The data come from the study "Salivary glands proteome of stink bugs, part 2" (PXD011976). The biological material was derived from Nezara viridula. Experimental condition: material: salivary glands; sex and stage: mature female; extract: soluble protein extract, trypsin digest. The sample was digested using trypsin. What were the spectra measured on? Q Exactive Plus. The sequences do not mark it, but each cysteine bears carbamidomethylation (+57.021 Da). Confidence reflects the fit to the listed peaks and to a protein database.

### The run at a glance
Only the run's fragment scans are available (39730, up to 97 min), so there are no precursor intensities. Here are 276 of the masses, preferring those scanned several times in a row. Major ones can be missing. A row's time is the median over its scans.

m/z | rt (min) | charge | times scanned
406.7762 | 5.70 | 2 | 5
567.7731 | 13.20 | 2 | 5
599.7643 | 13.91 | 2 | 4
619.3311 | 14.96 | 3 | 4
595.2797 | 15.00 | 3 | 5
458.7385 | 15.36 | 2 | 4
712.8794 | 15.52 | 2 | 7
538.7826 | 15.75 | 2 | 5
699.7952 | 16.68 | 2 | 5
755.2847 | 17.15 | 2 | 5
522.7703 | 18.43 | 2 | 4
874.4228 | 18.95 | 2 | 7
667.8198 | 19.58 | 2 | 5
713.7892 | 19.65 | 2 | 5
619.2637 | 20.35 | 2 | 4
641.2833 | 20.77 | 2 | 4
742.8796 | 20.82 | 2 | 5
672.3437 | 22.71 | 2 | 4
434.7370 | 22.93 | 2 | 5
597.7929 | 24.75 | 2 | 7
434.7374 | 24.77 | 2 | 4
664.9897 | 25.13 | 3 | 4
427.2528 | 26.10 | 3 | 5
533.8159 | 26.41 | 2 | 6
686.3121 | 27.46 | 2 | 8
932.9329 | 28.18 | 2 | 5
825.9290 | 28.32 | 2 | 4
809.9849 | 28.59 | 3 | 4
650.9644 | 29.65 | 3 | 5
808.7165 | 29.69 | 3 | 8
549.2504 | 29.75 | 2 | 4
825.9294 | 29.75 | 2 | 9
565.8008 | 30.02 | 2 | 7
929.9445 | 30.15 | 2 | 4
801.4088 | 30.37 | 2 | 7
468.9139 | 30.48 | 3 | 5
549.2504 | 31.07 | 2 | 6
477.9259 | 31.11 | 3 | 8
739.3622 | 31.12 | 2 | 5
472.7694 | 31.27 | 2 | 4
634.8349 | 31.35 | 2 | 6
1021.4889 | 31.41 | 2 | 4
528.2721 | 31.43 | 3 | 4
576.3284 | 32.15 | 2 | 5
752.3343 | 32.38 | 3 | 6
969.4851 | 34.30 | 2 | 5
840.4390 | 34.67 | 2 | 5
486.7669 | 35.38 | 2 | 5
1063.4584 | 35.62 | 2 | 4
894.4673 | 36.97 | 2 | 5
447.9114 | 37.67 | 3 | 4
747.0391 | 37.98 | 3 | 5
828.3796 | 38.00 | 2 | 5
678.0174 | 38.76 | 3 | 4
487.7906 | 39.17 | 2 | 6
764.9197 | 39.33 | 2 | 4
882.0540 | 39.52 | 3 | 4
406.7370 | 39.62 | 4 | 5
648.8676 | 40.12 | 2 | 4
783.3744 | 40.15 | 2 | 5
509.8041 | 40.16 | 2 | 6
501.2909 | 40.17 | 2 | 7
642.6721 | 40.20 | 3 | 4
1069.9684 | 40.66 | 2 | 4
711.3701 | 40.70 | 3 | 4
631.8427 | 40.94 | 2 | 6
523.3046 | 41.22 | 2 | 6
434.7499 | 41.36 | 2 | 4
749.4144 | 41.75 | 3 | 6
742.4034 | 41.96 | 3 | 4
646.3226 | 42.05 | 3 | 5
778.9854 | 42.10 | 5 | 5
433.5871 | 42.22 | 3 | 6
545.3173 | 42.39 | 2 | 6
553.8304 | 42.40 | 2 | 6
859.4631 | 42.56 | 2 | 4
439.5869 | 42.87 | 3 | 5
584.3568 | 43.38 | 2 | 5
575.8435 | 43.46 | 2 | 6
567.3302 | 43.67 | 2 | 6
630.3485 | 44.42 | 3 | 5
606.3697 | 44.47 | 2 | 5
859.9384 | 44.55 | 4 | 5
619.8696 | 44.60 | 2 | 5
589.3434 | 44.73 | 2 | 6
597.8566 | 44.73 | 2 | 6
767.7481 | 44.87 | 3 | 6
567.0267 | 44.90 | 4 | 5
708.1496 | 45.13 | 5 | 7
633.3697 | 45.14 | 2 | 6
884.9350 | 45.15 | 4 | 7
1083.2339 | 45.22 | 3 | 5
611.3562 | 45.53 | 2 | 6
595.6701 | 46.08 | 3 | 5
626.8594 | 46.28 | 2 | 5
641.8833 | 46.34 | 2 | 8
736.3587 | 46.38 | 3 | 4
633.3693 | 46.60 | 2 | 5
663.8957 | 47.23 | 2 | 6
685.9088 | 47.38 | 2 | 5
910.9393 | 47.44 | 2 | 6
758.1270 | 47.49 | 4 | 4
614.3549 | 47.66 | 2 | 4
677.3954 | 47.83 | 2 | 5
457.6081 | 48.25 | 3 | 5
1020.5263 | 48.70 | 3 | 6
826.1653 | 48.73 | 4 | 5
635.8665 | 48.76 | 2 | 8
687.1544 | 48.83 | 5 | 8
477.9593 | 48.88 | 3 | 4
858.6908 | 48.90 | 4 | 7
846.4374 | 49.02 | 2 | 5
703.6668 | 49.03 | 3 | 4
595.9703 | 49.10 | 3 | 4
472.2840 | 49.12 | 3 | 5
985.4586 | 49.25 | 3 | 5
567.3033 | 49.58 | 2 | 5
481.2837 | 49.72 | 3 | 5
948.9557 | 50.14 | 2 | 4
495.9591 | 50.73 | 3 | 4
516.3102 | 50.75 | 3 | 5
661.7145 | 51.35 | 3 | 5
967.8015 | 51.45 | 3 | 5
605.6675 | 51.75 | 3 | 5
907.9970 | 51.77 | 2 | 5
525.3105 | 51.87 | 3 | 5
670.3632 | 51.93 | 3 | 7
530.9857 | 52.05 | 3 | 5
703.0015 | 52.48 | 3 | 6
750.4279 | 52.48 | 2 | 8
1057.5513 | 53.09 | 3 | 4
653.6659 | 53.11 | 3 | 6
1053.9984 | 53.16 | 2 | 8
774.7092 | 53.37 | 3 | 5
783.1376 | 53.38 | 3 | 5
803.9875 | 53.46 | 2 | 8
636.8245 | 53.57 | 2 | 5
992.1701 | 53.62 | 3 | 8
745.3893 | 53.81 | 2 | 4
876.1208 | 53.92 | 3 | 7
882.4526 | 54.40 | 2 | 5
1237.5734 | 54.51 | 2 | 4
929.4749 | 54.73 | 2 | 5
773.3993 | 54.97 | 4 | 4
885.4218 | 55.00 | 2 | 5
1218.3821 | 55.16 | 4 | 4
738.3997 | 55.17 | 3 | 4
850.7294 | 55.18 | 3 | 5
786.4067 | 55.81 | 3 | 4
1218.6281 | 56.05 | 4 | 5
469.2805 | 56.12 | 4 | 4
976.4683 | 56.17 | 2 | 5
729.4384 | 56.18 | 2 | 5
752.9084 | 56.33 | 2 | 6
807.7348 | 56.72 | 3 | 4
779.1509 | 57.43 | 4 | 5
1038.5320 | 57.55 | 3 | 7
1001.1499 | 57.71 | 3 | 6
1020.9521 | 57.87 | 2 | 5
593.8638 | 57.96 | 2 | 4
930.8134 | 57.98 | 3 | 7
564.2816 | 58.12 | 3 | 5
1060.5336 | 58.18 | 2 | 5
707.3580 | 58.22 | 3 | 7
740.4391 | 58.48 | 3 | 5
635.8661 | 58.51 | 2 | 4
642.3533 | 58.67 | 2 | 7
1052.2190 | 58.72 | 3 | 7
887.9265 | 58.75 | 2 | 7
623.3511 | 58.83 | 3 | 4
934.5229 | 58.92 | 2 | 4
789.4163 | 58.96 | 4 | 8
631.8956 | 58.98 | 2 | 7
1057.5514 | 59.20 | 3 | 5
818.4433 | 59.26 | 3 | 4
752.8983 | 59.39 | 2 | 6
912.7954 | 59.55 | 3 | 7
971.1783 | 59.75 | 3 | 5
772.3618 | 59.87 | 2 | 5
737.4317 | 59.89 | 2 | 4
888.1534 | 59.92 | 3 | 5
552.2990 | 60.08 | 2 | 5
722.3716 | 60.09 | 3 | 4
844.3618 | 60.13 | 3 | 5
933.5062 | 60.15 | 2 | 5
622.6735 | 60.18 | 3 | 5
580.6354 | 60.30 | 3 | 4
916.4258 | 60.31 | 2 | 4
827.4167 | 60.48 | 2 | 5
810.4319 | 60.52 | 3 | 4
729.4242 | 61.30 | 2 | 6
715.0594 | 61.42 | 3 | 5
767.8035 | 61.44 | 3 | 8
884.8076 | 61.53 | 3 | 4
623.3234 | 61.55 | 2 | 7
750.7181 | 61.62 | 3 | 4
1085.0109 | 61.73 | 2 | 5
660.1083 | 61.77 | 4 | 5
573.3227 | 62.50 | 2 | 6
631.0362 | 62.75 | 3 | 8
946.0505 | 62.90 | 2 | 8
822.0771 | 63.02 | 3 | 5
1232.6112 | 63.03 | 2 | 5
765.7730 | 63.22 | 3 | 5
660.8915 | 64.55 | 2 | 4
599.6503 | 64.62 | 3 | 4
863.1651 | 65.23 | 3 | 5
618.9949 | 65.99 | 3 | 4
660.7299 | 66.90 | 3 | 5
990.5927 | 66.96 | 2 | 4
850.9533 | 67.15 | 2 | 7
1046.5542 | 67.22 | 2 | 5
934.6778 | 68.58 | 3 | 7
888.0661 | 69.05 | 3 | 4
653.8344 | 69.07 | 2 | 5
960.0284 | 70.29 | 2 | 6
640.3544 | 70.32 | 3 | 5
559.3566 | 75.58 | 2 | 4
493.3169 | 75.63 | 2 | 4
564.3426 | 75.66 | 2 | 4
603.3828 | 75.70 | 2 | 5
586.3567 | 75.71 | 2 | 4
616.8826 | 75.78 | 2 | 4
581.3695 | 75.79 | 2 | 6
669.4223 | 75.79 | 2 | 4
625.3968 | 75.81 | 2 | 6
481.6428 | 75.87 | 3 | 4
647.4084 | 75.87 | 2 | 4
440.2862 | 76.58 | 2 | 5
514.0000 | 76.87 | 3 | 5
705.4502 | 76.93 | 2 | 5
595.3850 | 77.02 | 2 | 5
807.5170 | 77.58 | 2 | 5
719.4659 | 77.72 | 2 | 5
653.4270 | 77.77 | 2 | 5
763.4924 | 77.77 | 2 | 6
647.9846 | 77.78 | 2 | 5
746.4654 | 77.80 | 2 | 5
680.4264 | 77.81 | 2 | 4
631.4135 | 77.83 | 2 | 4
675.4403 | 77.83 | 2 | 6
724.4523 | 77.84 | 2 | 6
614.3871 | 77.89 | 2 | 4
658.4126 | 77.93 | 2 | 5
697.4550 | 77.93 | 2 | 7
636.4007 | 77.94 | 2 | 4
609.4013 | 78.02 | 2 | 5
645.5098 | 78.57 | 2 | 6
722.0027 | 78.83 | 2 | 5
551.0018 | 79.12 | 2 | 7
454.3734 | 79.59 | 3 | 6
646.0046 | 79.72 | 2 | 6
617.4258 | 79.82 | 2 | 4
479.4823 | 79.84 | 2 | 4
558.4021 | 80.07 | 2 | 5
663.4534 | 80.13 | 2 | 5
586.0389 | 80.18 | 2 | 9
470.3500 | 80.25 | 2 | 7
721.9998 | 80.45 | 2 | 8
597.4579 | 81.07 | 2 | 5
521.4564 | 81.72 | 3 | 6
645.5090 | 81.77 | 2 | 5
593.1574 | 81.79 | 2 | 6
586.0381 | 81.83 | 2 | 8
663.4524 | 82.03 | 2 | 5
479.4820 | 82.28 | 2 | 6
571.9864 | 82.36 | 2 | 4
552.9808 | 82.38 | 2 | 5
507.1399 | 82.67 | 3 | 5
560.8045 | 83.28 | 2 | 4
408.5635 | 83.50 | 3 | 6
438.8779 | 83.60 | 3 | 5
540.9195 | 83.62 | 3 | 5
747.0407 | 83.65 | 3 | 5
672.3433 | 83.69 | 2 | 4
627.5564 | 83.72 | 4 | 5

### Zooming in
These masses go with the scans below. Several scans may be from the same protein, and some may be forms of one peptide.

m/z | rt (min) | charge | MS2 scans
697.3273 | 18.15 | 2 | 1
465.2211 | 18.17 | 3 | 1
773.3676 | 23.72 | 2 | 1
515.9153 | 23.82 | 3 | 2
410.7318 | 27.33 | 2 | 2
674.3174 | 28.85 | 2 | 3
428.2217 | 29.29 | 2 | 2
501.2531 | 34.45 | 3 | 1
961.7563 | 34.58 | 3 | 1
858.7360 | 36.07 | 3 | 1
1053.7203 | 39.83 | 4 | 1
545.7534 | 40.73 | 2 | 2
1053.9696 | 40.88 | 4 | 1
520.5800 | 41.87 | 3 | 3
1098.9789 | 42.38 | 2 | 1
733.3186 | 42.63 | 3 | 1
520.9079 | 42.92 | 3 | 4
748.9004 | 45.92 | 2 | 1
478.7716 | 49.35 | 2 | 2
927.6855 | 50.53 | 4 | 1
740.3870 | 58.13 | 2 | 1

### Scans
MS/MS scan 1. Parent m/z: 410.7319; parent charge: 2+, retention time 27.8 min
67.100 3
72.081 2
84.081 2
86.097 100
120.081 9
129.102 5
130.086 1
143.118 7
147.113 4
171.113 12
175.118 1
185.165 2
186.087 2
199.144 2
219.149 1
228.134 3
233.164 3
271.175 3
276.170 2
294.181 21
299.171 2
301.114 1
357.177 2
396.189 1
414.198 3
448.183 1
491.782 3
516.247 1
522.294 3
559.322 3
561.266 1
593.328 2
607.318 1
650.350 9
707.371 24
Peaks accounted for: 84.081 imm(K-NH3), 86.097 imm(L/I), 120.081 imm(F), 129.102 y1-H2O, 130.086 y1-NH3, 143.118 a2, 147.113 y1, 171.113 b2, 186.087 int(GGA), 228.134 b3, 271.175 a4, 276.170 y2-H2O, 294.181 y2, 299.171 b4, 357.177 int(GALD), 522.294 y4, 593.328 y5, 650.350 y6, 707.371 y7
Best hit: IGGALDFK
Estimated confidence: tentative
Competing matches: LGGALDFK [tentative]
The I/L forms fit the peaks equally well.
Protein: alpha-amylase (NEZAVI_LOCUS2885, A0A9P0EDS8)

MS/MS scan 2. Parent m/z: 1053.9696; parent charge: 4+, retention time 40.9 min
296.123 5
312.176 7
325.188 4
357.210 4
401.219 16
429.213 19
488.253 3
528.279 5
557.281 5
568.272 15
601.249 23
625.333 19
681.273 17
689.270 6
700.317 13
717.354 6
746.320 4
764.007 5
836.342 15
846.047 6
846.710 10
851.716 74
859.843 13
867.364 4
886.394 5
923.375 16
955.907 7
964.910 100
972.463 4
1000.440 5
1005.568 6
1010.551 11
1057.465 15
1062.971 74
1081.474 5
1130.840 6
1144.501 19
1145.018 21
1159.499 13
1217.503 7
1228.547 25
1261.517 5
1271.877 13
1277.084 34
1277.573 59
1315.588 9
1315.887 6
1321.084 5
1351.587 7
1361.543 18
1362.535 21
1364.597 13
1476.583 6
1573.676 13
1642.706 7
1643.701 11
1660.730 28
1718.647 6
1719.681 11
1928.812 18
Peaks accounted for: 312.176 y2, 325.188 int(PIN), 401.219 b4, 429.213 int(PPAY), 488.253 b5, 528.279 int(PAYPV), 557.281 b6-H2O, 568.272 int(PINQD), 601.249 y4, 625.333 int(PPAYPV), 681.273 y12++, 700.317 y5, 851.716 y23+++, 859.843 y15++, 886.394 y6, 955.907 y17-H2O++, 964.910 y17++, 972.463 b9, 1000.440 y8, 1057.465 y9, 1062.971 y19++, 1144.501 y20++, 1217.503 y10, 1228.547 y22++, 1277.084 y23++, 1361.543 y12, 1362.535 y12 isotope, 1476.583 y13, 1573.676 b14, 1642.706 b15-H2O, 1643.701 b15-NH3, 1660.730 b15, 1718.647 y15, 1928.812 y17
Best hit: AVVMSSYSFN[Deamidated]DKDQSPPAYPVPINQDGSCGGGWVCEHR
Estimated confidence: fair
Competing matches: AVVMSSYSFNDKDQ[Deamidated]SPPAYPVPINQDGSCGGGWVCEHR [speculative]
Protein: alpha-amylase (NEZAVI_LOCUS2885, A0A9P0EDS8)

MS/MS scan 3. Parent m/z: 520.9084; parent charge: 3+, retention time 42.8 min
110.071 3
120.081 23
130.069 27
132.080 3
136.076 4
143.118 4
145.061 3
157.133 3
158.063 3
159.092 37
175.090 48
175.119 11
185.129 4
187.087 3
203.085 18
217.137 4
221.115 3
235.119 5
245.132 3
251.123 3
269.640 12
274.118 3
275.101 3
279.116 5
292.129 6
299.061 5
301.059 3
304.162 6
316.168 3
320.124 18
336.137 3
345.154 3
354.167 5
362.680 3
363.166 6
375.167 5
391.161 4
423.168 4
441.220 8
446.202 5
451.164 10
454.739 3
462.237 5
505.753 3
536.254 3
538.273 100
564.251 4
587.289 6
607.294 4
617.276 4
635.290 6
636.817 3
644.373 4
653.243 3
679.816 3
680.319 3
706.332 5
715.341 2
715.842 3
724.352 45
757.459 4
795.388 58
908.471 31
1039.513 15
Peaks accounted for: 110.071 imm(H), 120.081 imm(F), 157.133 int(LA-CO), 159.092 imm(W), 175.090 a2, 175.119 y1, 185.129 int(LA), 203.085 b2, 217.137 int(ML-CO), 221.115 y3++, 235.119 int(PH), 245.132 int(ML), 251.123 int(FM-CO), 269.640 y4++, 279.116 int(FM), 304.162 y2, 316.168 int(MLA), 320.124 int(N[Deamidated]GF), 336.137 int(GFM), 354.167 y5-NH3++, 362.680 y5++, 391.161 int(AN[Deamidated]GF), 441.220 y3, 451.164 int(N[Deamidated]GFM), 454.739 y7++, 538.273 y4, 653.243 b6, 679.816 y11++, 680.319 y11++ isotope, 715.341 y12++, 715.842 y12++ isotope, 724.352 y5, 795.388 y6, 908.471 y7, 1039.513 y8
Best hit: MAN[Deamidated]GFMLAWPHER
Estimated confidence: good
Competing matches: n/a
Protein: alpha-amylase (NEZAVI_LOCUS2885, A0A9P0EDS8)

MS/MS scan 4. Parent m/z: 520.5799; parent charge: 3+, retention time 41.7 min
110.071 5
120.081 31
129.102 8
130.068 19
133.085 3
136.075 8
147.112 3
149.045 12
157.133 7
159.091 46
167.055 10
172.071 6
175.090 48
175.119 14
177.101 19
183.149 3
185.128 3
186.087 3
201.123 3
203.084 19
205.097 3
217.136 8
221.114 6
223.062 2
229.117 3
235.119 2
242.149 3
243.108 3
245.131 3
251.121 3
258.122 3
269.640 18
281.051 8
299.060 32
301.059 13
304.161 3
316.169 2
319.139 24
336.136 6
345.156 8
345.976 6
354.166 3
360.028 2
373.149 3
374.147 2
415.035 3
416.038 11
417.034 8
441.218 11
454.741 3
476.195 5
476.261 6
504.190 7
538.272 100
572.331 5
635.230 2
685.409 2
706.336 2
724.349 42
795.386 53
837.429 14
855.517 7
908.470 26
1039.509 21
Relative to scan 3, this peptide measures about 0.99 Da lighter. Recurring here: scan 3's y3++, y4, y4++, y5, y6, y7, y7++ and y8.
Peaks accounted for: 110.071 imm(H), 120.081 imm(F), 157.133 int(LA-CO), 159.091 imm(W), 172.071 int(NG), 175.090 a2, 175.119 y1, 177.101 int(GF-CO), 185.128 int(LA), 186.087 int(AN), 203.084 b2, 205.097 int(GF), 217.136 int(ML-CO), 221.114 y3++, 235.119 int(PH), 243.108 int(ANG), 245.131 int(ML), 258.122 int(AW), 269.640 y4++, 304.161 y2, 316.169 int(MLA), 319.139 int(NGF), 336.136 int(GFM), 354.166 y5-NH3++, 374.147 b4, 441.218 y3, 454.741 y7++, 504.190 b5-NH3, 538.272 y4, 635.230 b6-NH3, 706.336 y5-H2O, 724.349 y5, 795.386 y6, 908.470 y7, 1039.509 y8
Best hit: MANGFMLAWPHER
Estimated confidence: firm
Competing matches: n/a
Protein: alpha-amylase (NEZAVI_LOCUS2885, A0A9P0EDS8)

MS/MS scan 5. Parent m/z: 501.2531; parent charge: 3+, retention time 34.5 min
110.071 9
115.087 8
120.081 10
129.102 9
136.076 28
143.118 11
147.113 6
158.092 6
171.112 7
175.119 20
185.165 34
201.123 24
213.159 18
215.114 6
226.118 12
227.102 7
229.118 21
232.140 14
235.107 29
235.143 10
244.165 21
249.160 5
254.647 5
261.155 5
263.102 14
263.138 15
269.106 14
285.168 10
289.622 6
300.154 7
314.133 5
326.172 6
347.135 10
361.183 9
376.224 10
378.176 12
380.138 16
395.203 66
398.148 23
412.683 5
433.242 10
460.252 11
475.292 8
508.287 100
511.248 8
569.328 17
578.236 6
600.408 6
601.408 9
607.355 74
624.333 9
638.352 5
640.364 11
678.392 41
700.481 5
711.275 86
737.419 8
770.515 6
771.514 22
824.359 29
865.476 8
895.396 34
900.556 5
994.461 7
Peaks accounted for: 110.071 imm(H), 136.076 imm(Y), 143.118 int(AV-CO), 158.092 y1-NH3, 171.112 int(AV), 175.119 y1, 201.123 int(DL-CO), 215.114 y2-NH3, 227.102 int(EP), 229.118 int(DL), 232.140 y2, 254.647 y4++, 269.106 b2, 289.622 b5-H2O++, 300.154 int(DLA), 314.133 int(PTD), 347.135 b6-H2O++, 378.176 y3-NH3, 380.138 b3-H2O, 395.203 y3, 398.148 b3, 412.683 b7++, 433.242 int(VIYG), 508.287 y4, 578.236 b5-H2O, 607.355 y5, 678.392 y6, 711.275 b6, 824.359 b7, 895.396 b8, 994.461 b9
Best hit: HMEPTDLAVIYGR
Estimated confidence: firm
Competing matches: n/a
Protein: alpha-amylase (NEZAVI_LOCUS2885, A0A9P0EDS8)
Further peaks fit a co-eluting peptide: IVYVYPQAPEVPK (3+), giving 147.113 y1, 213.159 b2, 244.165 y2, 376.224 b3, 475.292 b4, 569.328 y5, 638.352 b5, 640.364 y6, 865.476 y8

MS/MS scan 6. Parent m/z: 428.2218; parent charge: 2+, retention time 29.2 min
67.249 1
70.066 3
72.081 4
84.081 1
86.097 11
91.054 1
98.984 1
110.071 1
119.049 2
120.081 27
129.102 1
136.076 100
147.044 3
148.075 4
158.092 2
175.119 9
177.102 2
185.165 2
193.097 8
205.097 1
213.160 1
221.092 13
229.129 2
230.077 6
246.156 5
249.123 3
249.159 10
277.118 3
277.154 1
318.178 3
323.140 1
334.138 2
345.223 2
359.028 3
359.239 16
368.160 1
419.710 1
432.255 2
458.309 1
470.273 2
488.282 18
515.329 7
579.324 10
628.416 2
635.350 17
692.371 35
Peaks accounted for: 86.097 imm(L/I), 120.081 imm(F), 136.076 imm(Y), 158.092 y1-NH3, 175.119 y1, 177.102 int(GF-CO), 193.097 a2, 205.097 int(GF), 221.092 b2, 229.129 y2-NH3, 246.156 y2, 249.123 int(FE-CO), 277.118 int(FE), 318.178 y5++, 334.138 int(GFE), 359.239 y3, 368.160 b3, 419.710 precursor-NH3++, 470.273 y4-H2O, 488.282 y4, 635.350 y5, 692.371 y6
Best hit: YGFELAR
Estimated confidence: firm
Competing matches: n/a
Protein: alpha-amylase (NEZAVI_LOCUS2885, A0A9P0EDS8)

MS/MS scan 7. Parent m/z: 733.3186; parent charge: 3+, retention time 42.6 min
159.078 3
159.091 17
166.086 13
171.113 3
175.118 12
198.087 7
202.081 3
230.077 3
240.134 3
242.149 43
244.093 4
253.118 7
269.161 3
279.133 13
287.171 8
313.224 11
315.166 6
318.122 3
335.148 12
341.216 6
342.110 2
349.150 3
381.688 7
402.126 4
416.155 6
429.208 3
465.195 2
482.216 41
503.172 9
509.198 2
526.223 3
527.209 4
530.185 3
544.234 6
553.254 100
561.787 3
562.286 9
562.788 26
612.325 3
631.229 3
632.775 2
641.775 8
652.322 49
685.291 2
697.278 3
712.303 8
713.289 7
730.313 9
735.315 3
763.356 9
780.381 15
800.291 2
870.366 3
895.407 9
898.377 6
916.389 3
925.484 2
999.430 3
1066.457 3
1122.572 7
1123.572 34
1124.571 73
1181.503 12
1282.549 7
Peaks accounted for: 159.078 b2, 159.091 imm(W), 171.113 int(VA), 175.118 y1, 198.087 b3-H2O, 202.081 int(ND-CO), 230.077 int(ND), 244.093 int(DQ), 287.171 a4, 315.166 b4, 318.122 y2-NH3, 335.148 y2, 402.126 int(N[Deamidated]GND), 416.155 int(NDW), 429.208 b5, 465.195 y3-NH3, 482.216 y3, 526.223 b6-H2O, 527.209 b6-NH3, 544.234 b6, 553.254 y4, 632.775 y11-H2O++, 641.775 y11++, 652.322 y5, 712.303 b7-H2O, 713.289 b7-NH3, 730.313 b7, 763.356 y6-NH3, 780.381 y6, 895.407 y7, 898.377 b8-H2O, 916.389 b8, 999.430 b9-H2O, 1181.503 y10, 1282.549 y11
Best hit: GTGVNDWWTN[Deamidated]GNDQVAFCR
Estimated confidence: good
Competing matches: n/a
Protein: alpha-amylase (NEZAVI_LOCUS2885, A0A9P0EDS8)

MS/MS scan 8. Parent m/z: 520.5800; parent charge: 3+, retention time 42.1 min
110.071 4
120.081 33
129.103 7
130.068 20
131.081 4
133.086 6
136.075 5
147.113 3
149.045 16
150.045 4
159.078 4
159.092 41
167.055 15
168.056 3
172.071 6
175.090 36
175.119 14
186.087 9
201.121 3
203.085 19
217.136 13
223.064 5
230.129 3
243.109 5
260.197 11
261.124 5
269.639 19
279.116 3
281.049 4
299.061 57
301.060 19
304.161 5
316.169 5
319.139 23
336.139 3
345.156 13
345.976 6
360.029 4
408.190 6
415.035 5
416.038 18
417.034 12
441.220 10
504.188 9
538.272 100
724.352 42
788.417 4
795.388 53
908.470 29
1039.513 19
The same precursor as scan 4 and at about the same time. Recurring here: scan 4's y2, y3, y4, y4++, y5, y6, y7 and y8.
Peaks accounted for: 110.071 imm(H), 120.081 imm(F), 159.092 imm(W), 172.071 int(NG), 175.090 a2, 175.119 y1, 186.087 int(AN), 203.085 b2, 243.109 int(ANG), 261.124 y4-NH3++, 269.639 y4++, 279.116 int(FM), 304.161 y2, 316.169 int(MLA), 319.139 int(NGF), 336.139 int(GFM), 441.220 y3, 504.188 b5-NH3, 538.272 y4, 724.352 y5, 795.388 y6, 908.470 y7, 1039.513 y8
Best hit: MANGFMLAWPHER
Estimated confidence: firm
Competing matches: n/a
Protein: alpha-amylase (NEZAVI_LOCUS2885, A0A9P0EDS8)

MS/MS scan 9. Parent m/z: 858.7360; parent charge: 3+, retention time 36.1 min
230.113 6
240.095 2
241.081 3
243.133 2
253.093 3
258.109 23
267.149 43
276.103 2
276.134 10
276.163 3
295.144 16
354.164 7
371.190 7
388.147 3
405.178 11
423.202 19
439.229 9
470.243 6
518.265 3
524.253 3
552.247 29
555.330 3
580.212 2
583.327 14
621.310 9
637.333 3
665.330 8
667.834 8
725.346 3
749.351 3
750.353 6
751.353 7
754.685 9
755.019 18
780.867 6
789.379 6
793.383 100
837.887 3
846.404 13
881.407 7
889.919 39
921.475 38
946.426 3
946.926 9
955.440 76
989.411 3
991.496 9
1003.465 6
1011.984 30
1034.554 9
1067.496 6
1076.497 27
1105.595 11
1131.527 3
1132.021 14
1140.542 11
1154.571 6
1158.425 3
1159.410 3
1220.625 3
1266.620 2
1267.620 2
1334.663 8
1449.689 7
Peaks accounted for: 230.113 int(QE-CO), 243.133 int(EI), 258.109 int(QE), 267.149 a2, 276.134 int(FQ), 276.163 y2, 295.144 b2, 371.190 int(QEI), 405.178 int(FQE), 423.202 b3, 439.229 y3, 524.253 a4, 552.247 b4, 637.333 a5, 665.330 b5, 667.834 y11++, 725.346 y12++, 780.867 y13-NH3++, 789.379 y13++, 793.383 y6, 837.887 y14-NH3++, 846.404 y14++, 881.407 y15-NH3++, 889.919 y15++, 921.475 y7, 946.426 y16-H2O++, 946.926 y16-NH3++, 955.440 y16++, 1003.465 y17-NH3++, 1011.984 y17++, 1034.554 y8, 1067.496 y18-H2O++, 1076.497 y18++, 1105.595 y9, 1131.527 y19-H2O++, 1132.021 y19-NH3++, 1140.542 y19++, 1220.625 y10, 1334.663 y11, 1449.689 y12
Best hit: FFQEIMSNQDNDAIKPQEYTR
Estimated confidence: firm
Competing matches: n/a
Protein: alpha-amylase (NEZAVI_LOCUS2885, A0A9P0EDS8)

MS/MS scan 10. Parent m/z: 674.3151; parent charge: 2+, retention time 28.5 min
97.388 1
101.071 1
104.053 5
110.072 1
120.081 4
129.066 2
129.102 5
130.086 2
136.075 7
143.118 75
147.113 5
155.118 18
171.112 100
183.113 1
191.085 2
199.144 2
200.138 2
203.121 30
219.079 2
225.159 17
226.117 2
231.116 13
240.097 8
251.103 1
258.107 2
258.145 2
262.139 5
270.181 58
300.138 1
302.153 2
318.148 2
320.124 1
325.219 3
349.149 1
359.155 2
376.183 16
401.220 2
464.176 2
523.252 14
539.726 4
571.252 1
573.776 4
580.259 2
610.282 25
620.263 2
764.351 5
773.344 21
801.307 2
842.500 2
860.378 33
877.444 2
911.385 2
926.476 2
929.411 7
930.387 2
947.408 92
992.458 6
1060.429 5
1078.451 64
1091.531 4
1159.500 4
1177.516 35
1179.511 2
Peaks accounted for: 104.053 imm(M), 120.081 imm(F), 129.102 y1-H2O, 130.086 y1-NH3, 136.075 imm(Y), 143.118 a2, 147.113 y1, 171.112 b2, 191.085 int(MS-CO), 199.144 int(VV), 203.121 int(VM-CO), 219.079 int(MS), 231.116 int(VM), 251.103 int(SY), 262.139 y2, 270.181 b3, 300.138 int(VMS-H2O), 318.148 int(VMS), 349.149 int(SFN), 359.155 y3-NH3, 376.183 y3, 401.220 b4, 464.176 int(SFND), 523.252 y4, 539.726 y9++, 580.259 y10-H2O++, 610.282 y5, 773.344 y6, 860.378 y7, 930.387 y8-NH3, 947.408 y8, 1060.429 y9-H2O, 1078.451 y9, 1159.500 y10-H2O, 1177.516 y10
Best hit: AVVMSSYSFNDK
Estimated confidence: firm
Competing matches: n/a
Protein: alpha-amylase (NEZAVI_LOCUS2885, A0A9P0EDS8)

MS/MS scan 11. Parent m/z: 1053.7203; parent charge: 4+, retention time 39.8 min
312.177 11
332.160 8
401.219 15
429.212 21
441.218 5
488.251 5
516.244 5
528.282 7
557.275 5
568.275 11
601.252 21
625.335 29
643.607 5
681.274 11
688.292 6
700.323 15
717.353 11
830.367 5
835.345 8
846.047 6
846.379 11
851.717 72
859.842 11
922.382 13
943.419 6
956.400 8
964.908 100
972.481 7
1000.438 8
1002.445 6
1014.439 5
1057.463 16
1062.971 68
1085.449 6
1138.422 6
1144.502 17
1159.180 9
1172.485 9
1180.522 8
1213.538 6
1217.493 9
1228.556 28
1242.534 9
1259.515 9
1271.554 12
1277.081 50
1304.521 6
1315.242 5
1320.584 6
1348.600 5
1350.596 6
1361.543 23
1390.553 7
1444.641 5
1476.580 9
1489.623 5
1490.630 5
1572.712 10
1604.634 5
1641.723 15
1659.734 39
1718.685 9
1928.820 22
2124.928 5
Peaks accounted for: 312.177 y2, 332.160 int(PAY), 401.219 b4, 429.212 int(PPAY), 441.218 y3, 488.251 b5, 528.282 int(PAYPV), 557.275 b6-H2O, 568.275 int(PINQD), 601.252 y4, 625.335 int(PPAYPV), 643.607 y17+++, 681.274 y12++, 700.323 y5, 830.367 b15++, 851.717 y23+++, 859.842 y15++, 943.419 y7, 956.400 y17-NH3++, 964.908 y17++, 1000.438 y8, 1014.439 y18++, 1057.463 y9, 1062.971 y19++, 1144.502 y20++, 1217.493 y10, 1228.556 y22++, 1277.081 y23++, 1304.521 y11, 1320.584 y24++, 1361.543 y12, 1444.641 b13, 1476.580 y13, 1572.712 b14, 1604.634 y14, 1641.723 b15-H2O, 1659.734 b15, 1718.685 y15, 1928.820 y17, 2124.928 y19
Best hit: AVVMSSYSFNDKDQSPPAYPVPINQDGSCGGGWVCEHR
Estimated confidence: firm
Competing matches: n/a
Protein: alpha-amylase (NEZAVI_LOCUS2885, A0A9P0EDS8)

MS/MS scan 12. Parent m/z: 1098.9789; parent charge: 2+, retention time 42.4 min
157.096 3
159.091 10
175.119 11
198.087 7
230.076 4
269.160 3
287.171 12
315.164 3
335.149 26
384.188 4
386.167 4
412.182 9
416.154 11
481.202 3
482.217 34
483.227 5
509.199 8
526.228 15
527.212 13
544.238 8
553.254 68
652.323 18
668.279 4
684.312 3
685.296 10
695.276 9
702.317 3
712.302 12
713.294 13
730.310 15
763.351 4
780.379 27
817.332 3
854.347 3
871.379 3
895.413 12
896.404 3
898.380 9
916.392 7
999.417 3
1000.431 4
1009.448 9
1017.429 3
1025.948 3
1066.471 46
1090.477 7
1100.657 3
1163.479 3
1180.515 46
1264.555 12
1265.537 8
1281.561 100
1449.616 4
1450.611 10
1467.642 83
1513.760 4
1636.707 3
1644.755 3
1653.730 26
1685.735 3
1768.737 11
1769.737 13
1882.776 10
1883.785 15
Against scan 7, this peptide measures about 0.99 Da lighter. The peaks in common include that scan's b8, y1, y2, y3, y4, y5, y6 and y7. Moved by the same mass: scan 7's y10 to 1180.515, y11 to 1281.561.
Peaks accounted for: 157.096 int(GV), 159.091 imm(W), 175.119 y1, 198.087 b3-H2O, 230.076 int(ND), 287.171 a4, 315.164 b4, 335.149 y2, 386.167 int(GVND), 412.182 b5-NH3, 416.154 int(NDW), 482.217 y3, 526.228 b6-H2O, 527.212 b6-NH3, 544.238 b6, 553.254 y4, 652.323 y5, 702.317 a7, 712.302 b7-H2O, 713.294 b7-NH3, 730.310 b7, 763.351 y6-NH3, 780.379 y6, 895.413 y7, 898.380 b8-H2O, 916.392 b8, 1009.448 y8, 1066.471 y9, 1163.479 y10-NH3, 1180.515 y10, 1281.561 y11, 1449.616 y12-H2O, 1450.611 y12-NH3, 1467.642 y12, 1636.707 y13-NH3, 1653.730 y13, 1768.737 y14, 1769.737 y14 isotope, 1882.776 y15, 1883.785 y15 isotope
Best hit: GTGVNDWWTNGNDQVAFCR
Estimated confidence: firm
Competing matches: n/a
Protein: alpha-amylase (NEZAVI_LOCUS2885, A0A9P0EDS8)

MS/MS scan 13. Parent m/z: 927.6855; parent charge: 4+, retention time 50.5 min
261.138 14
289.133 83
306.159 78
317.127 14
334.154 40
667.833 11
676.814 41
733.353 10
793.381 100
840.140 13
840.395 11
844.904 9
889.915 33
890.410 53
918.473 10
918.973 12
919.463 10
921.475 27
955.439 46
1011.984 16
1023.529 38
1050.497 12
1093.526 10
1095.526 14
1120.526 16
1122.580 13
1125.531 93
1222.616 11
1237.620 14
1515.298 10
Compared with scan 9, the neutral mass is about 1133.53 Da heavier. The peaks in common include scan 9's y6, y7, y11++, y15++, y16++ and y17++.
Peaks accounted for: 306.159 a2, 334.154 b2, 667.833 y11++, 793.381 y6, 889.915 y15++, 890.410 y15++ isotope, 921.475 y7, 955.439 y16++, 1011.984 y17++, 1125.531 y28+++
Best hit: WFPEGTRPYFFQEIMSNQDNDAIKPQEYTR
Estimated confidence: tentative
Competing matches: n/a
Protein: alpha-amylase (NEZAVI_LOCUS2885, A0A9P0EDS8), if the peptide is right

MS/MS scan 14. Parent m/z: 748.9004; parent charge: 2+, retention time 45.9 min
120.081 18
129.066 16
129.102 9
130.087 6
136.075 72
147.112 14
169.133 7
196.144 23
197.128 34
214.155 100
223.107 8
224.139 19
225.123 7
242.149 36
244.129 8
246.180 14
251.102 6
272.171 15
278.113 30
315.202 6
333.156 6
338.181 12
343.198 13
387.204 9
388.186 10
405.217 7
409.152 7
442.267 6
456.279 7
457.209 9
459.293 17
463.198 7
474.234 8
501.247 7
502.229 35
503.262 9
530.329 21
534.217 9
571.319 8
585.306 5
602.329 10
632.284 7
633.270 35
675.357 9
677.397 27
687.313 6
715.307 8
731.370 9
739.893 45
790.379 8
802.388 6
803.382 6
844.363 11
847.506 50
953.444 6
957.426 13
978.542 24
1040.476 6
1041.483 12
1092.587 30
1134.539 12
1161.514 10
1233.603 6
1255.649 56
Peaks accounted for: 120.081 imm(F), 129.102 y1-H2O, 130.087 y1-NH3, 136.075 imm(Y), 147.112 y1, 214.155 a2, 224.139 b2-H2O, 225.123 b2-NH3, 242.149 b2, 246.180 y2, 278.113 int(YN), 333.156 int(FAN), 387.204 b3-H2O, 388.186 b3-NH3, 405.217 b3, 409.152 int(YNM), 442.267 y4-NH3, 459.293 y4, 501.247 b4-H2O, 502.229 b4-NH3, 530.329 y5, 632.284 b5-H2O, 633.270 b5-NH3, 677.397 y6, 739.893 precursor-H2O++, 802.388 b7-H2O, 803.382 b7-NH3, 847.506 y8, 978.542 y9, 1092.587 y10, 1134.539 b10-H2O, 1233.603 b11-H2O, 1255.649 y11
Best hit: QIYNMVAFANVVK
Estimated confidence: firm
Competing matches: n/a
Protein: alpha-amylase (NEZAVI_LOCUS2885, A0A9P0EDS8)
Further peaks fit a co-eluting peptide: VSGVVIPGSYELSYDQFQPR (3+), giving 244.129 b3, 272.171 y2, 343.198 b4, 675.357 y5, 790.379 y6, 953.444 y7, 1040.476 y8

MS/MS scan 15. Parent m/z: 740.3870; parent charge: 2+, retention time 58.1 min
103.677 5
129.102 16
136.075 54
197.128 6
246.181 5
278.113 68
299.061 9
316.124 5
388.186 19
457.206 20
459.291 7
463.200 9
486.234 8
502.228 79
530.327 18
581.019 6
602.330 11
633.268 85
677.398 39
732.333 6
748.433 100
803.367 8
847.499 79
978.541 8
Against scan 14, this peptide measures about 17.03 Da lighter. The peaks in common include that scan's y2, y4, y5, y6, y8 and y9. Moved by the same mass: that scan's b3 to 388.186.
Peaks accounted for: 129.102 y1-H2O, 136.075 imm(Y), 197.128 a2, 246.181 y2, 278.113 int(YN), 388.186 b3, 459.291 y4, 502.228 b4, 530.327 y5, 633.268 b5, 677.398 y6, 732.333 b6, 748.433 y7, 803.367 b7, 847.499 y8, 978.541 y9
Best hit: [Gln->pyro-Glu]-QIYNMVAFANVVK
Estimated confidence: firm
Competing matches: n/a
Protein: alpha-amylase (NEZAVI_LOCUS2885, A0A9P0EDS8)

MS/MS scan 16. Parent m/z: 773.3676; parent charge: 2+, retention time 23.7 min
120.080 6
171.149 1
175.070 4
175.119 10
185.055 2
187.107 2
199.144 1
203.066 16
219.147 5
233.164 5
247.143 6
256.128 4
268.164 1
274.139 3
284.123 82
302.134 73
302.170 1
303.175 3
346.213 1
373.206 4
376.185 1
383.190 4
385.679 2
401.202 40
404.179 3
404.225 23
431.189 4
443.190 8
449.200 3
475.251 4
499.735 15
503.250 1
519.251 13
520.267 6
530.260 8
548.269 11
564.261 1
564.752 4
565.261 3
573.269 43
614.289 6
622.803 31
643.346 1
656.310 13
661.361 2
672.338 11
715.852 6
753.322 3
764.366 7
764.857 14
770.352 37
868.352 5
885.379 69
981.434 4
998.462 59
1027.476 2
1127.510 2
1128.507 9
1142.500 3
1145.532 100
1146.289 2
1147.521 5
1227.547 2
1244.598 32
Peaks accounted for: 120.080 imm(F), 171.149 int(VV-CO), 175.070 a2, 175.119 y1, 185.055 b2-H2O, 187.107 int(SV), 199.144 int(VV), 203.066 b2, 219.147 int(VF-CO), 247.143 int(VF), 274.139 a3, 284.123 b3-H2O, 302.134 b3, 303.175 y2, 346.213 int(VVF), 373.206 a4, 376.185 int(FID), 383.190 b4-H2O, 385.679 y6++, 401.202 b4, 404.225 y3, 443.190 y7++, 475.251 int(VFID), 499.735 y8++, 519.251 y4, 530.260 b5-H2O, 548.269 b5, 564.261 y9-H2O++, 564.752 y9-NH3++, 573.269 y9++, 614.289 y10-NH3++, 622.803 y10++, 643.346 b6-H2O, 656.310 y5, 672.338 y11++, 715.852 y12++, 753.322 y6-NH3, 764.366 precursor-H2O++, 764.857 precursor-NH3++, 770.352 y6, 868.352 y7-NH3, 885.379 y7, 981.434 y8-NH3, 998.462 y8, 1027.476 b9, 1127.510 y9-H2O, 1128.507 y9-NH3, 1142.500 b10, 1145.532 y9, 1244.598 y10
Best hit: DSVVFIDNHDTQR
Estimated confidence: firm
Competing matches: n/a
Protein: alpha-amylase (NEZAVI_LOCUS2885, A0A9P0EDS8)

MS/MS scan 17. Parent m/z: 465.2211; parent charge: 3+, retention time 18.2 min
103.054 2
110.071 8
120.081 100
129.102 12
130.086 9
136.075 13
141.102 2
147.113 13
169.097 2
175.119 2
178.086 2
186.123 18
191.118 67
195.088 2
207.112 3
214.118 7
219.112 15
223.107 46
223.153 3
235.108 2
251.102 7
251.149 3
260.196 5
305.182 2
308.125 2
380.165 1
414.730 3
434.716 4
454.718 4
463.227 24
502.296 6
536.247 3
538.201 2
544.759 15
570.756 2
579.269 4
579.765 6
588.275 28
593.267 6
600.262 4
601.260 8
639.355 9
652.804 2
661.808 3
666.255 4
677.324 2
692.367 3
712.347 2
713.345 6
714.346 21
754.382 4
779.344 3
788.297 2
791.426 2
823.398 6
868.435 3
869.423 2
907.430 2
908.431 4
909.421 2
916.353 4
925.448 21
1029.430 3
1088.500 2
Peaks accounted for: 110.071 imm(H), 120.081 imm(F), 129.102 y1-H2O, 130.086 y1-NH3, 136.075 imm(Y), 147.113 y1, 191.118 a2, 207.112 int(FS-CO), 219.112 b2, 223.107 int(SY-CO), 235.108 int(FS), 251.102 int(SY), 260.196 y2, 308.125 int(SYG), 380.165 int(HNQ), 434.716 y7++, 454.718 y8-NH3++, 463.227 y8++, 502.296 y4, 536.247 y9-NH3++, 544.759 y9++, 579.269 y10-H2O++, 579.765 y10-NH3++, 588.275 y10++, 639.355 y5, 652.804 y11-H2O++, 661.808 y11++, 754.382 y6, 907.430 y8-H2O, 925.448 y8, 1088.500 y9
Best hit: AFSYGNDHNQLK
Estimated confidence: firm
Competing matches: n/a
Protein: alpha-amylase (NEZAVI_LOCUS2885, A0A9P0EDS8)

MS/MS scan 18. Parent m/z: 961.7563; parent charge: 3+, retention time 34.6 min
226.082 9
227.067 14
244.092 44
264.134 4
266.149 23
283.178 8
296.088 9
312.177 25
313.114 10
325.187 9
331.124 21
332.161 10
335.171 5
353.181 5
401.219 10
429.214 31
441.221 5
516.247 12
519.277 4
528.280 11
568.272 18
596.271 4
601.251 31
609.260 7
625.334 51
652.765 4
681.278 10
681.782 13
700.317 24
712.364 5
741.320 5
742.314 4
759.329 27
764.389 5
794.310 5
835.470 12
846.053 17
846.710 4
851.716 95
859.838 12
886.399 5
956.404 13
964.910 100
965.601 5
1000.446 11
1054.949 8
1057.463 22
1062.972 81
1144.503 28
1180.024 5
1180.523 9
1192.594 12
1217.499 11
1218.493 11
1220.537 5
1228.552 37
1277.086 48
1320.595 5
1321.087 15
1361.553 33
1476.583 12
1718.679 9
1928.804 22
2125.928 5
Against scan 11, the neutral mass is about 1328.61 Da lighter. The peaks in common include scan 11's y17, y17++, y19++, y20++, y22++, y23++, y23+++ and y24++. Shifted by that mass: scan 11's b15 to 331.124 (b3 here).
Peaks accounted for: 226.082 b2-H2O, 227.067 b2-NH3, 244.092 b2, 266.149 int(PPA), 312.177 y2, 313.114 b3-H2O, 325.187 int(PIN), 331.124 b3, 332.161 int(PAY), 353.181 int(SPPA), 429.214 int(PPAY), 441.221 y3, 528.280 int(PAYPV), 568.272 a6, 596.271 b6, 601.251 y4, 609.260 y10++, 625.334 int(PPAYPV), 652.765 y11++, 681.278 y12++, 681.782 y12++ isotope, 700.317 y5, 741.320 b7-H2O, 742.314 b7-NH3, 759.329 b7, 794.310 y14-NH3++, 851.716 y23+++, 859.838 y15++, 886.399 y6, 956.404 y17-NH3++, 964.910 y17++, 1000.446 y8, 1057.463 y9, 1062.972 y19++, 1144.503 y20++, 1180.024 y21++, 1180.523 y21++ isotope, 1217.499 y10, 1218.493 y10 isotope, 1228.552 y22++, 1277.086 y23++, 1320.595 y24++, 1321.087 y24++ isotope, 1361.553 y12, 1476.583 y13, 1718.679 y15, 1928.804 y17
Best hit: DQSPPAYPVPINQDGSCGGGWVCEHR
Estimated confidence: firm
Competing matches: n/a
Protein: alpha-amylase (NEZAVI_LOCUS2885, A0A9P0EDS8)

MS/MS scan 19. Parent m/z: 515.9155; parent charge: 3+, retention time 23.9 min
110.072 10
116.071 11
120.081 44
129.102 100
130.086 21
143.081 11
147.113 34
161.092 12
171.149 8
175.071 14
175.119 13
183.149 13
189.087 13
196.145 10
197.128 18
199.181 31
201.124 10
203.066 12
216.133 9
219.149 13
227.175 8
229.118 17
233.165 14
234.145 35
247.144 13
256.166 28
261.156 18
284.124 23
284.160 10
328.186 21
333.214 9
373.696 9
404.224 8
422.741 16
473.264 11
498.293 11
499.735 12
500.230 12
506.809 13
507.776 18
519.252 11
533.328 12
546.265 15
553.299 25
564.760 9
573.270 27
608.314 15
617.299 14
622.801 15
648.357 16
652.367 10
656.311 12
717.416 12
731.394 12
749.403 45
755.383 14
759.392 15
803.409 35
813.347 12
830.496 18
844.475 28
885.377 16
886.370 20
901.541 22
Same neutral mass as scan 16, at another charge and at about the same time. Shared peaks include scan 16's y1, y3, y4, y5, y7, y8++, y9++ and y10++.
Peaks accounted for: 110.072 imm(H), 120.081 imm(F), 175.071 a2, 175.119 y1, 203.066 b2, 284.124 b3-H2O, 404.224 y3, 499.735 y8++, 519.252 y4, 564.760 y9-NH3++, 573.270 y9++, 622.801 y10++, 656.311 y5, 885.377 y7
Best hit: DSVVFIDNHDTQR
Estimated confidence: firm
Competing matches: n/a
Protein: alpha-amylase (NEZAVI_LOCUS2885, A0A9P0EDS8)

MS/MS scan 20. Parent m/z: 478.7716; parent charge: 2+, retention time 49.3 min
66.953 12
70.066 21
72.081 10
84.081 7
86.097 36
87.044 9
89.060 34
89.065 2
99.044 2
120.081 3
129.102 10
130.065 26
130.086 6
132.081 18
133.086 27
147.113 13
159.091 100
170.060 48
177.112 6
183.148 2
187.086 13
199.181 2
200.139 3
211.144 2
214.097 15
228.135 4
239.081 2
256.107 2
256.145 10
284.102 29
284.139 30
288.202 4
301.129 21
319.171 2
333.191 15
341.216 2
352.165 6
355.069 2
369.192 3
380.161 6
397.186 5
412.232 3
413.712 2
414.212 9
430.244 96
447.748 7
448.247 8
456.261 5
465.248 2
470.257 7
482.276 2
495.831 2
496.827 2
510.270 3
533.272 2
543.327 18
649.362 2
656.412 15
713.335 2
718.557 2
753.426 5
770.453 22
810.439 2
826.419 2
Peaks accounted for: 70.066 imm(P), 84.081 imm(K-NH3), 86.097 imm(L/I), 129.102 y1-H2O, 130.086 y1-NH3, 147.113 y1, 159.091 imm(W), 183.148 int(LP-CO), 200.139 int(NL-CO), 211.144 int(LP), 228.135 int(NL), 256.145 int(PW-CO), 284.102 b2-NH3, 284.139 int(PW), 301.129 b2, 333.191 y2, 341.216 int(NLL), 397.186 b3-NH3, 412.232 y3-H2O, 414.212 b3, 430.244 y3, 470.257 precursor-NH3++, 510.270 b4-NH3, 543.327 y4, 656.412 y5, 753.426 y6-NH3, 770.453 y6
Best hit: WNLLPWK
Estimated confidence: firm
Competing matches: n/a
Protein: alpha-amylase (NEZAVI_LOCUS2885, A0A9P0EDS8)

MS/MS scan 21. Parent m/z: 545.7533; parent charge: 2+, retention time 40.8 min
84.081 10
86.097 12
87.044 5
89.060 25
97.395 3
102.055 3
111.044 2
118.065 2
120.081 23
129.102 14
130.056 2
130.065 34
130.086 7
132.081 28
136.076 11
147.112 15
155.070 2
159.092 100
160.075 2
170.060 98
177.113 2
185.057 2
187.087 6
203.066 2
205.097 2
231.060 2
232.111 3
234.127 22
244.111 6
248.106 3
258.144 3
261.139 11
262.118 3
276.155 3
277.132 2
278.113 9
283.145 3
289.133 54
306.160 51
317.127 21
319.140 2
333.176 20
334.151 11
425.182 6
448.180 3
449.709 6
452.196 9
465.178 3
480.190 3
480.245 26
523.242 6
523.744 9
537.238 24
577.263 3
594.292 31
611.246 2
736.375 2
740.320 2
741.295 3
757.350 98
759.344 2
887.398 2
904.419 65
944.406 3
Peaks accounted for: 84.081 imm(K-NH3), 102.055 imm(E), 120.081 imm(F), 129.102 y1-H2O, 130.086 y1-NH3, 136.076 imm(Y), 147.112 y1, 159.092 imm(W), 205.097 int(FG), 232.111 y4-NH3++, 258.144 y2-H2O, 262.118 int(NF), 276.155 y2, 278.113 int(YN), 289.133 y5-NH3++, 306.160 a2, 319.140 int(NFG), 333.176 y3, 334.151 b2, 425.182 int(FYN), 448.180 int(NFGE), 480.245 y4, 537.238 precursor-NH3++, 577.263 y5-NH3, 594.292 y5, 740.320 b5-H2O, 741.295 b5-NH3, 757.350 y6, 887.398 y7-NH3, 904.419 y7
Best hit: WFYNFGEK
Estimated confidence: firm
Competing matches: n/a
Protein: alpha-amylase (NEZAVI_LOCUS2885, A0A9P0EDS8)

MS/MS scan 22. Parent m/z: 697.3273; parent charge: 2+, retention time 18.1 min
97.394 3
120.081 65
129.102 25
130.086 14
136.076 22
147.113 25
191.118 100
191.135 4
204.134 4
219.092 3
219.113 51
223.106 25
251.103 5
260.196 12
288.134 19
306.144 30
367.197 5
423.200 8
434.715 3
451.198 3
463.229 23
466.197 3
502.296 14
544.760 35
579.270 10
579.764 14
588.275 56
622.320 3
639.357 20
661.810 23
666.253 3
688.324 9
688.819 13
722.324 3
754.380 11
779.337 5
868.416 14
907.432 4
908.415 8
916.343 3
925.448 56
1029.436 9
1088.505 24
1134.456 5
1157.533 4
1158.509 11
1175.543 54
Same neutral mass as scan 17, at another charge and at about the same time. Shared peaks include that scan's y6, y7++, y8, y8++, y9, y9++, y10++ and y11++.
Peaks accounted for: 120.081 imm(F), 129.102 y1-H2O, 130.086 y1-NH3, 136.076 imm(Y), 147.113 y1, 191.118 a2, 219.113 b2, 223.106 int(SY-CO), 251.103 int(SY), 260.196 y2, 288.134 b3-H2O, 306.144 b3, 434.715 y7++, 451.198 b4-H2O, 463.229 y8++, 502.296 y4, 544.760 y9++, 579.270 y10-H2O++, 579.764 y10-NH3++, 588.275 y10++, 639.357 y5, 661.810 y11++, 688.324 precursor-H2O++, 688.819 precursor-NH3++, 754.380 y6, 868.416 y7, 907.432 y8-H2O, 908.415 y8-NH3, 925.448 y8, 1088.505 y9, 1134.456 b10, 1157.533 y10-H2O, 1158.509 y10-NH3, 1175.543 y10
Best hit: AFSYGNDHNQLK
Estimated confidence: firm
Competing matches: n/a
Protein: alpha-amylase (NEZAVI_LOCUS2885, A0A9P0EDS8)

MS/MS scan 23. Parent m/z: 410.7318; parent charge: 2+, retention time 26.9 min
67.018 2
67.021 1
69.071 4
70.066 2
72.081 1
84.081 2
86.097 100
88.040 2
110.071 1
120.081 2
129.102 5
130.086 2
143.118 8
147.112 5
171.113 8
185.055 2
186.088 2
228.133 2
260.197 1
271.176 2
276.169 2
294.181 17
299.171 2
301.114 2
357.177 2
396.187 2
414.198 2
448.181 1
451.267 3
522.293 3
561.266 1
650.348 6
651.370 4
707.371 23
Peaks accounted for: 84.081 imm(K-NH3), 86.097 imm(L/I), 88.040 imm(D), 120.081 imm(F), 129.102 y1-H2O, 130.086 y1-NH3, 143.118 a2, 147.112 y1, 171.113 b2, 186.088 int(GGA), 228.133 b3, 271.176 a4, 276.169 y2-H2O, 294.181 y2, 299.171 b4, 357.177 int(GALD), 522.293 y4, 650.348 y6, 707.371 y7
Best hit: IGGALDFK
Estimated confidence: tentative
Competing matches: LGGALDFK [tentative]
The I/L forms fit the peaks equally well.
Protein: alpha-amylase (NEZAVI_LOCUS2885, A0A9P0EDS8)

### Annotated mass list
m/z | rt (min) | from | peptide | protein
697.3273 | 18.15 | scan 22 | AFSYGNDHNQLK | alpha-amylase (A0A9P0EDS8)
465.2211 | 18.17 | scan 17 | AFSYGNDHNQLK | alpha-amylase (A0A9P0EDS8)
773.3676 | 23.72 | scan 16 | DSVVFIDNHDTQR | alpha-amylase (A0A9P0EDS8)
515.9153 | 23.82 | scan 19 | DSVVFIDNHDTQR | alpha-amylase (A0A9P0EDS8)
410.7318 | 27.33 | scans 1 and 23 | IGGALDFK (I or L uncertain) | alpha-amylase (A0A9P0EDS8)
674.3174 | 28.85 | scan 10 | AVVMSSYSFNDK | alpha-amylase (A0A9P0EDS8)
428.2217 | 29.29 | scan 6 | YGFELAR | alpha-amylase (A0A9P0EDS8)
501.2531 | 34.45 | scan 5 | HMEPTDLAVIYGR | alpha-amylase (A0A9P0EDS8)
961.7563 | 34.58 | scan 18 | DQSPPAYPVPINQDGSCGGGWVCEHR | alpha-amylase (A0A9P0EDS8)
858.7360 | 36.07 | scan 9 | FFQEIMSNQDNDAIKPQEYTR | alpha-amylase (A0A9P0EDS8)
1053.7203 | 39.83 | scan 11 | AVVMSSYSFNDKDQSPPAYPVPINQDGSCGGGWVCEHR | alpha-amylase (A0A9P0EDS8)
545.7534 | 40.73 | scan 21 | WFYNFGEK | alpha-amylase (A0A9P0EDS8)
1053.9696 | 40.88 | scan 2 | AVVMSSYSFN[Deamidated]DKDQSPPAYPVPINQDGSCGGGWVCEHR (uncertain) | alpha-amylase (A0A9P0EDS8)
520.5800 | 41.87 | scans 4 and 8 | MANGFMLAWPHER | alpha-amylase (A0A9P0EDS8)
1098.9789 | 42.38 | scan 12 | GTGVNDWWTNGNDQVAFCR | alpha-amylase (A0A9P0EDS8)
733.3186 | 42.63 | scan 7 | GTGVNDWWTN[Deamidated]GNDQVAFCR | alpha-amylase (A0A9P0EDS8)
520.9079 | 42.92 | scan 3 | MAN[Deamidated]GFMLAWPHER | alpha-amylase (A0A9P0EDS8)
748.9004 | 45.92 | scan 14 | QIYNMVAFANVVK | alpha-amylase (A0A9P0EDS8)
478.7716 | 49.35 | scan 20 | WNLLPWK | alpha-amylase (A0A9P0EDS8)
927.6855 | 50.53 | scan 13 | WFPEGTRPYFFQEIMSNQDNDAIKPQEYTR (uncertain) | alpha-amylase (A0A9P0EDS8), if the peptide is right
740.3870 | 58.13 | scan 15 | [Gln->pyro-Glu]-QIYNMVAFANVVK | alpha-amylase (A0A9P0EDS8)

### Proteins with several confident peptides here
- Scans 1, 2, 3, 4, 5, 6, 7, 8, 9, 10, 11, 12, 14, 15, 16, 17, 18, 19, 20, 21, 22 and 23: 14 peptides of alpha-amylase (NEZAVI_LOCUS2885, A0A9P0EDS8). These scans cover residues 198-210, 227-302, 321-371 and 374-405 of its 962 residues. Scan 13 may belong here too.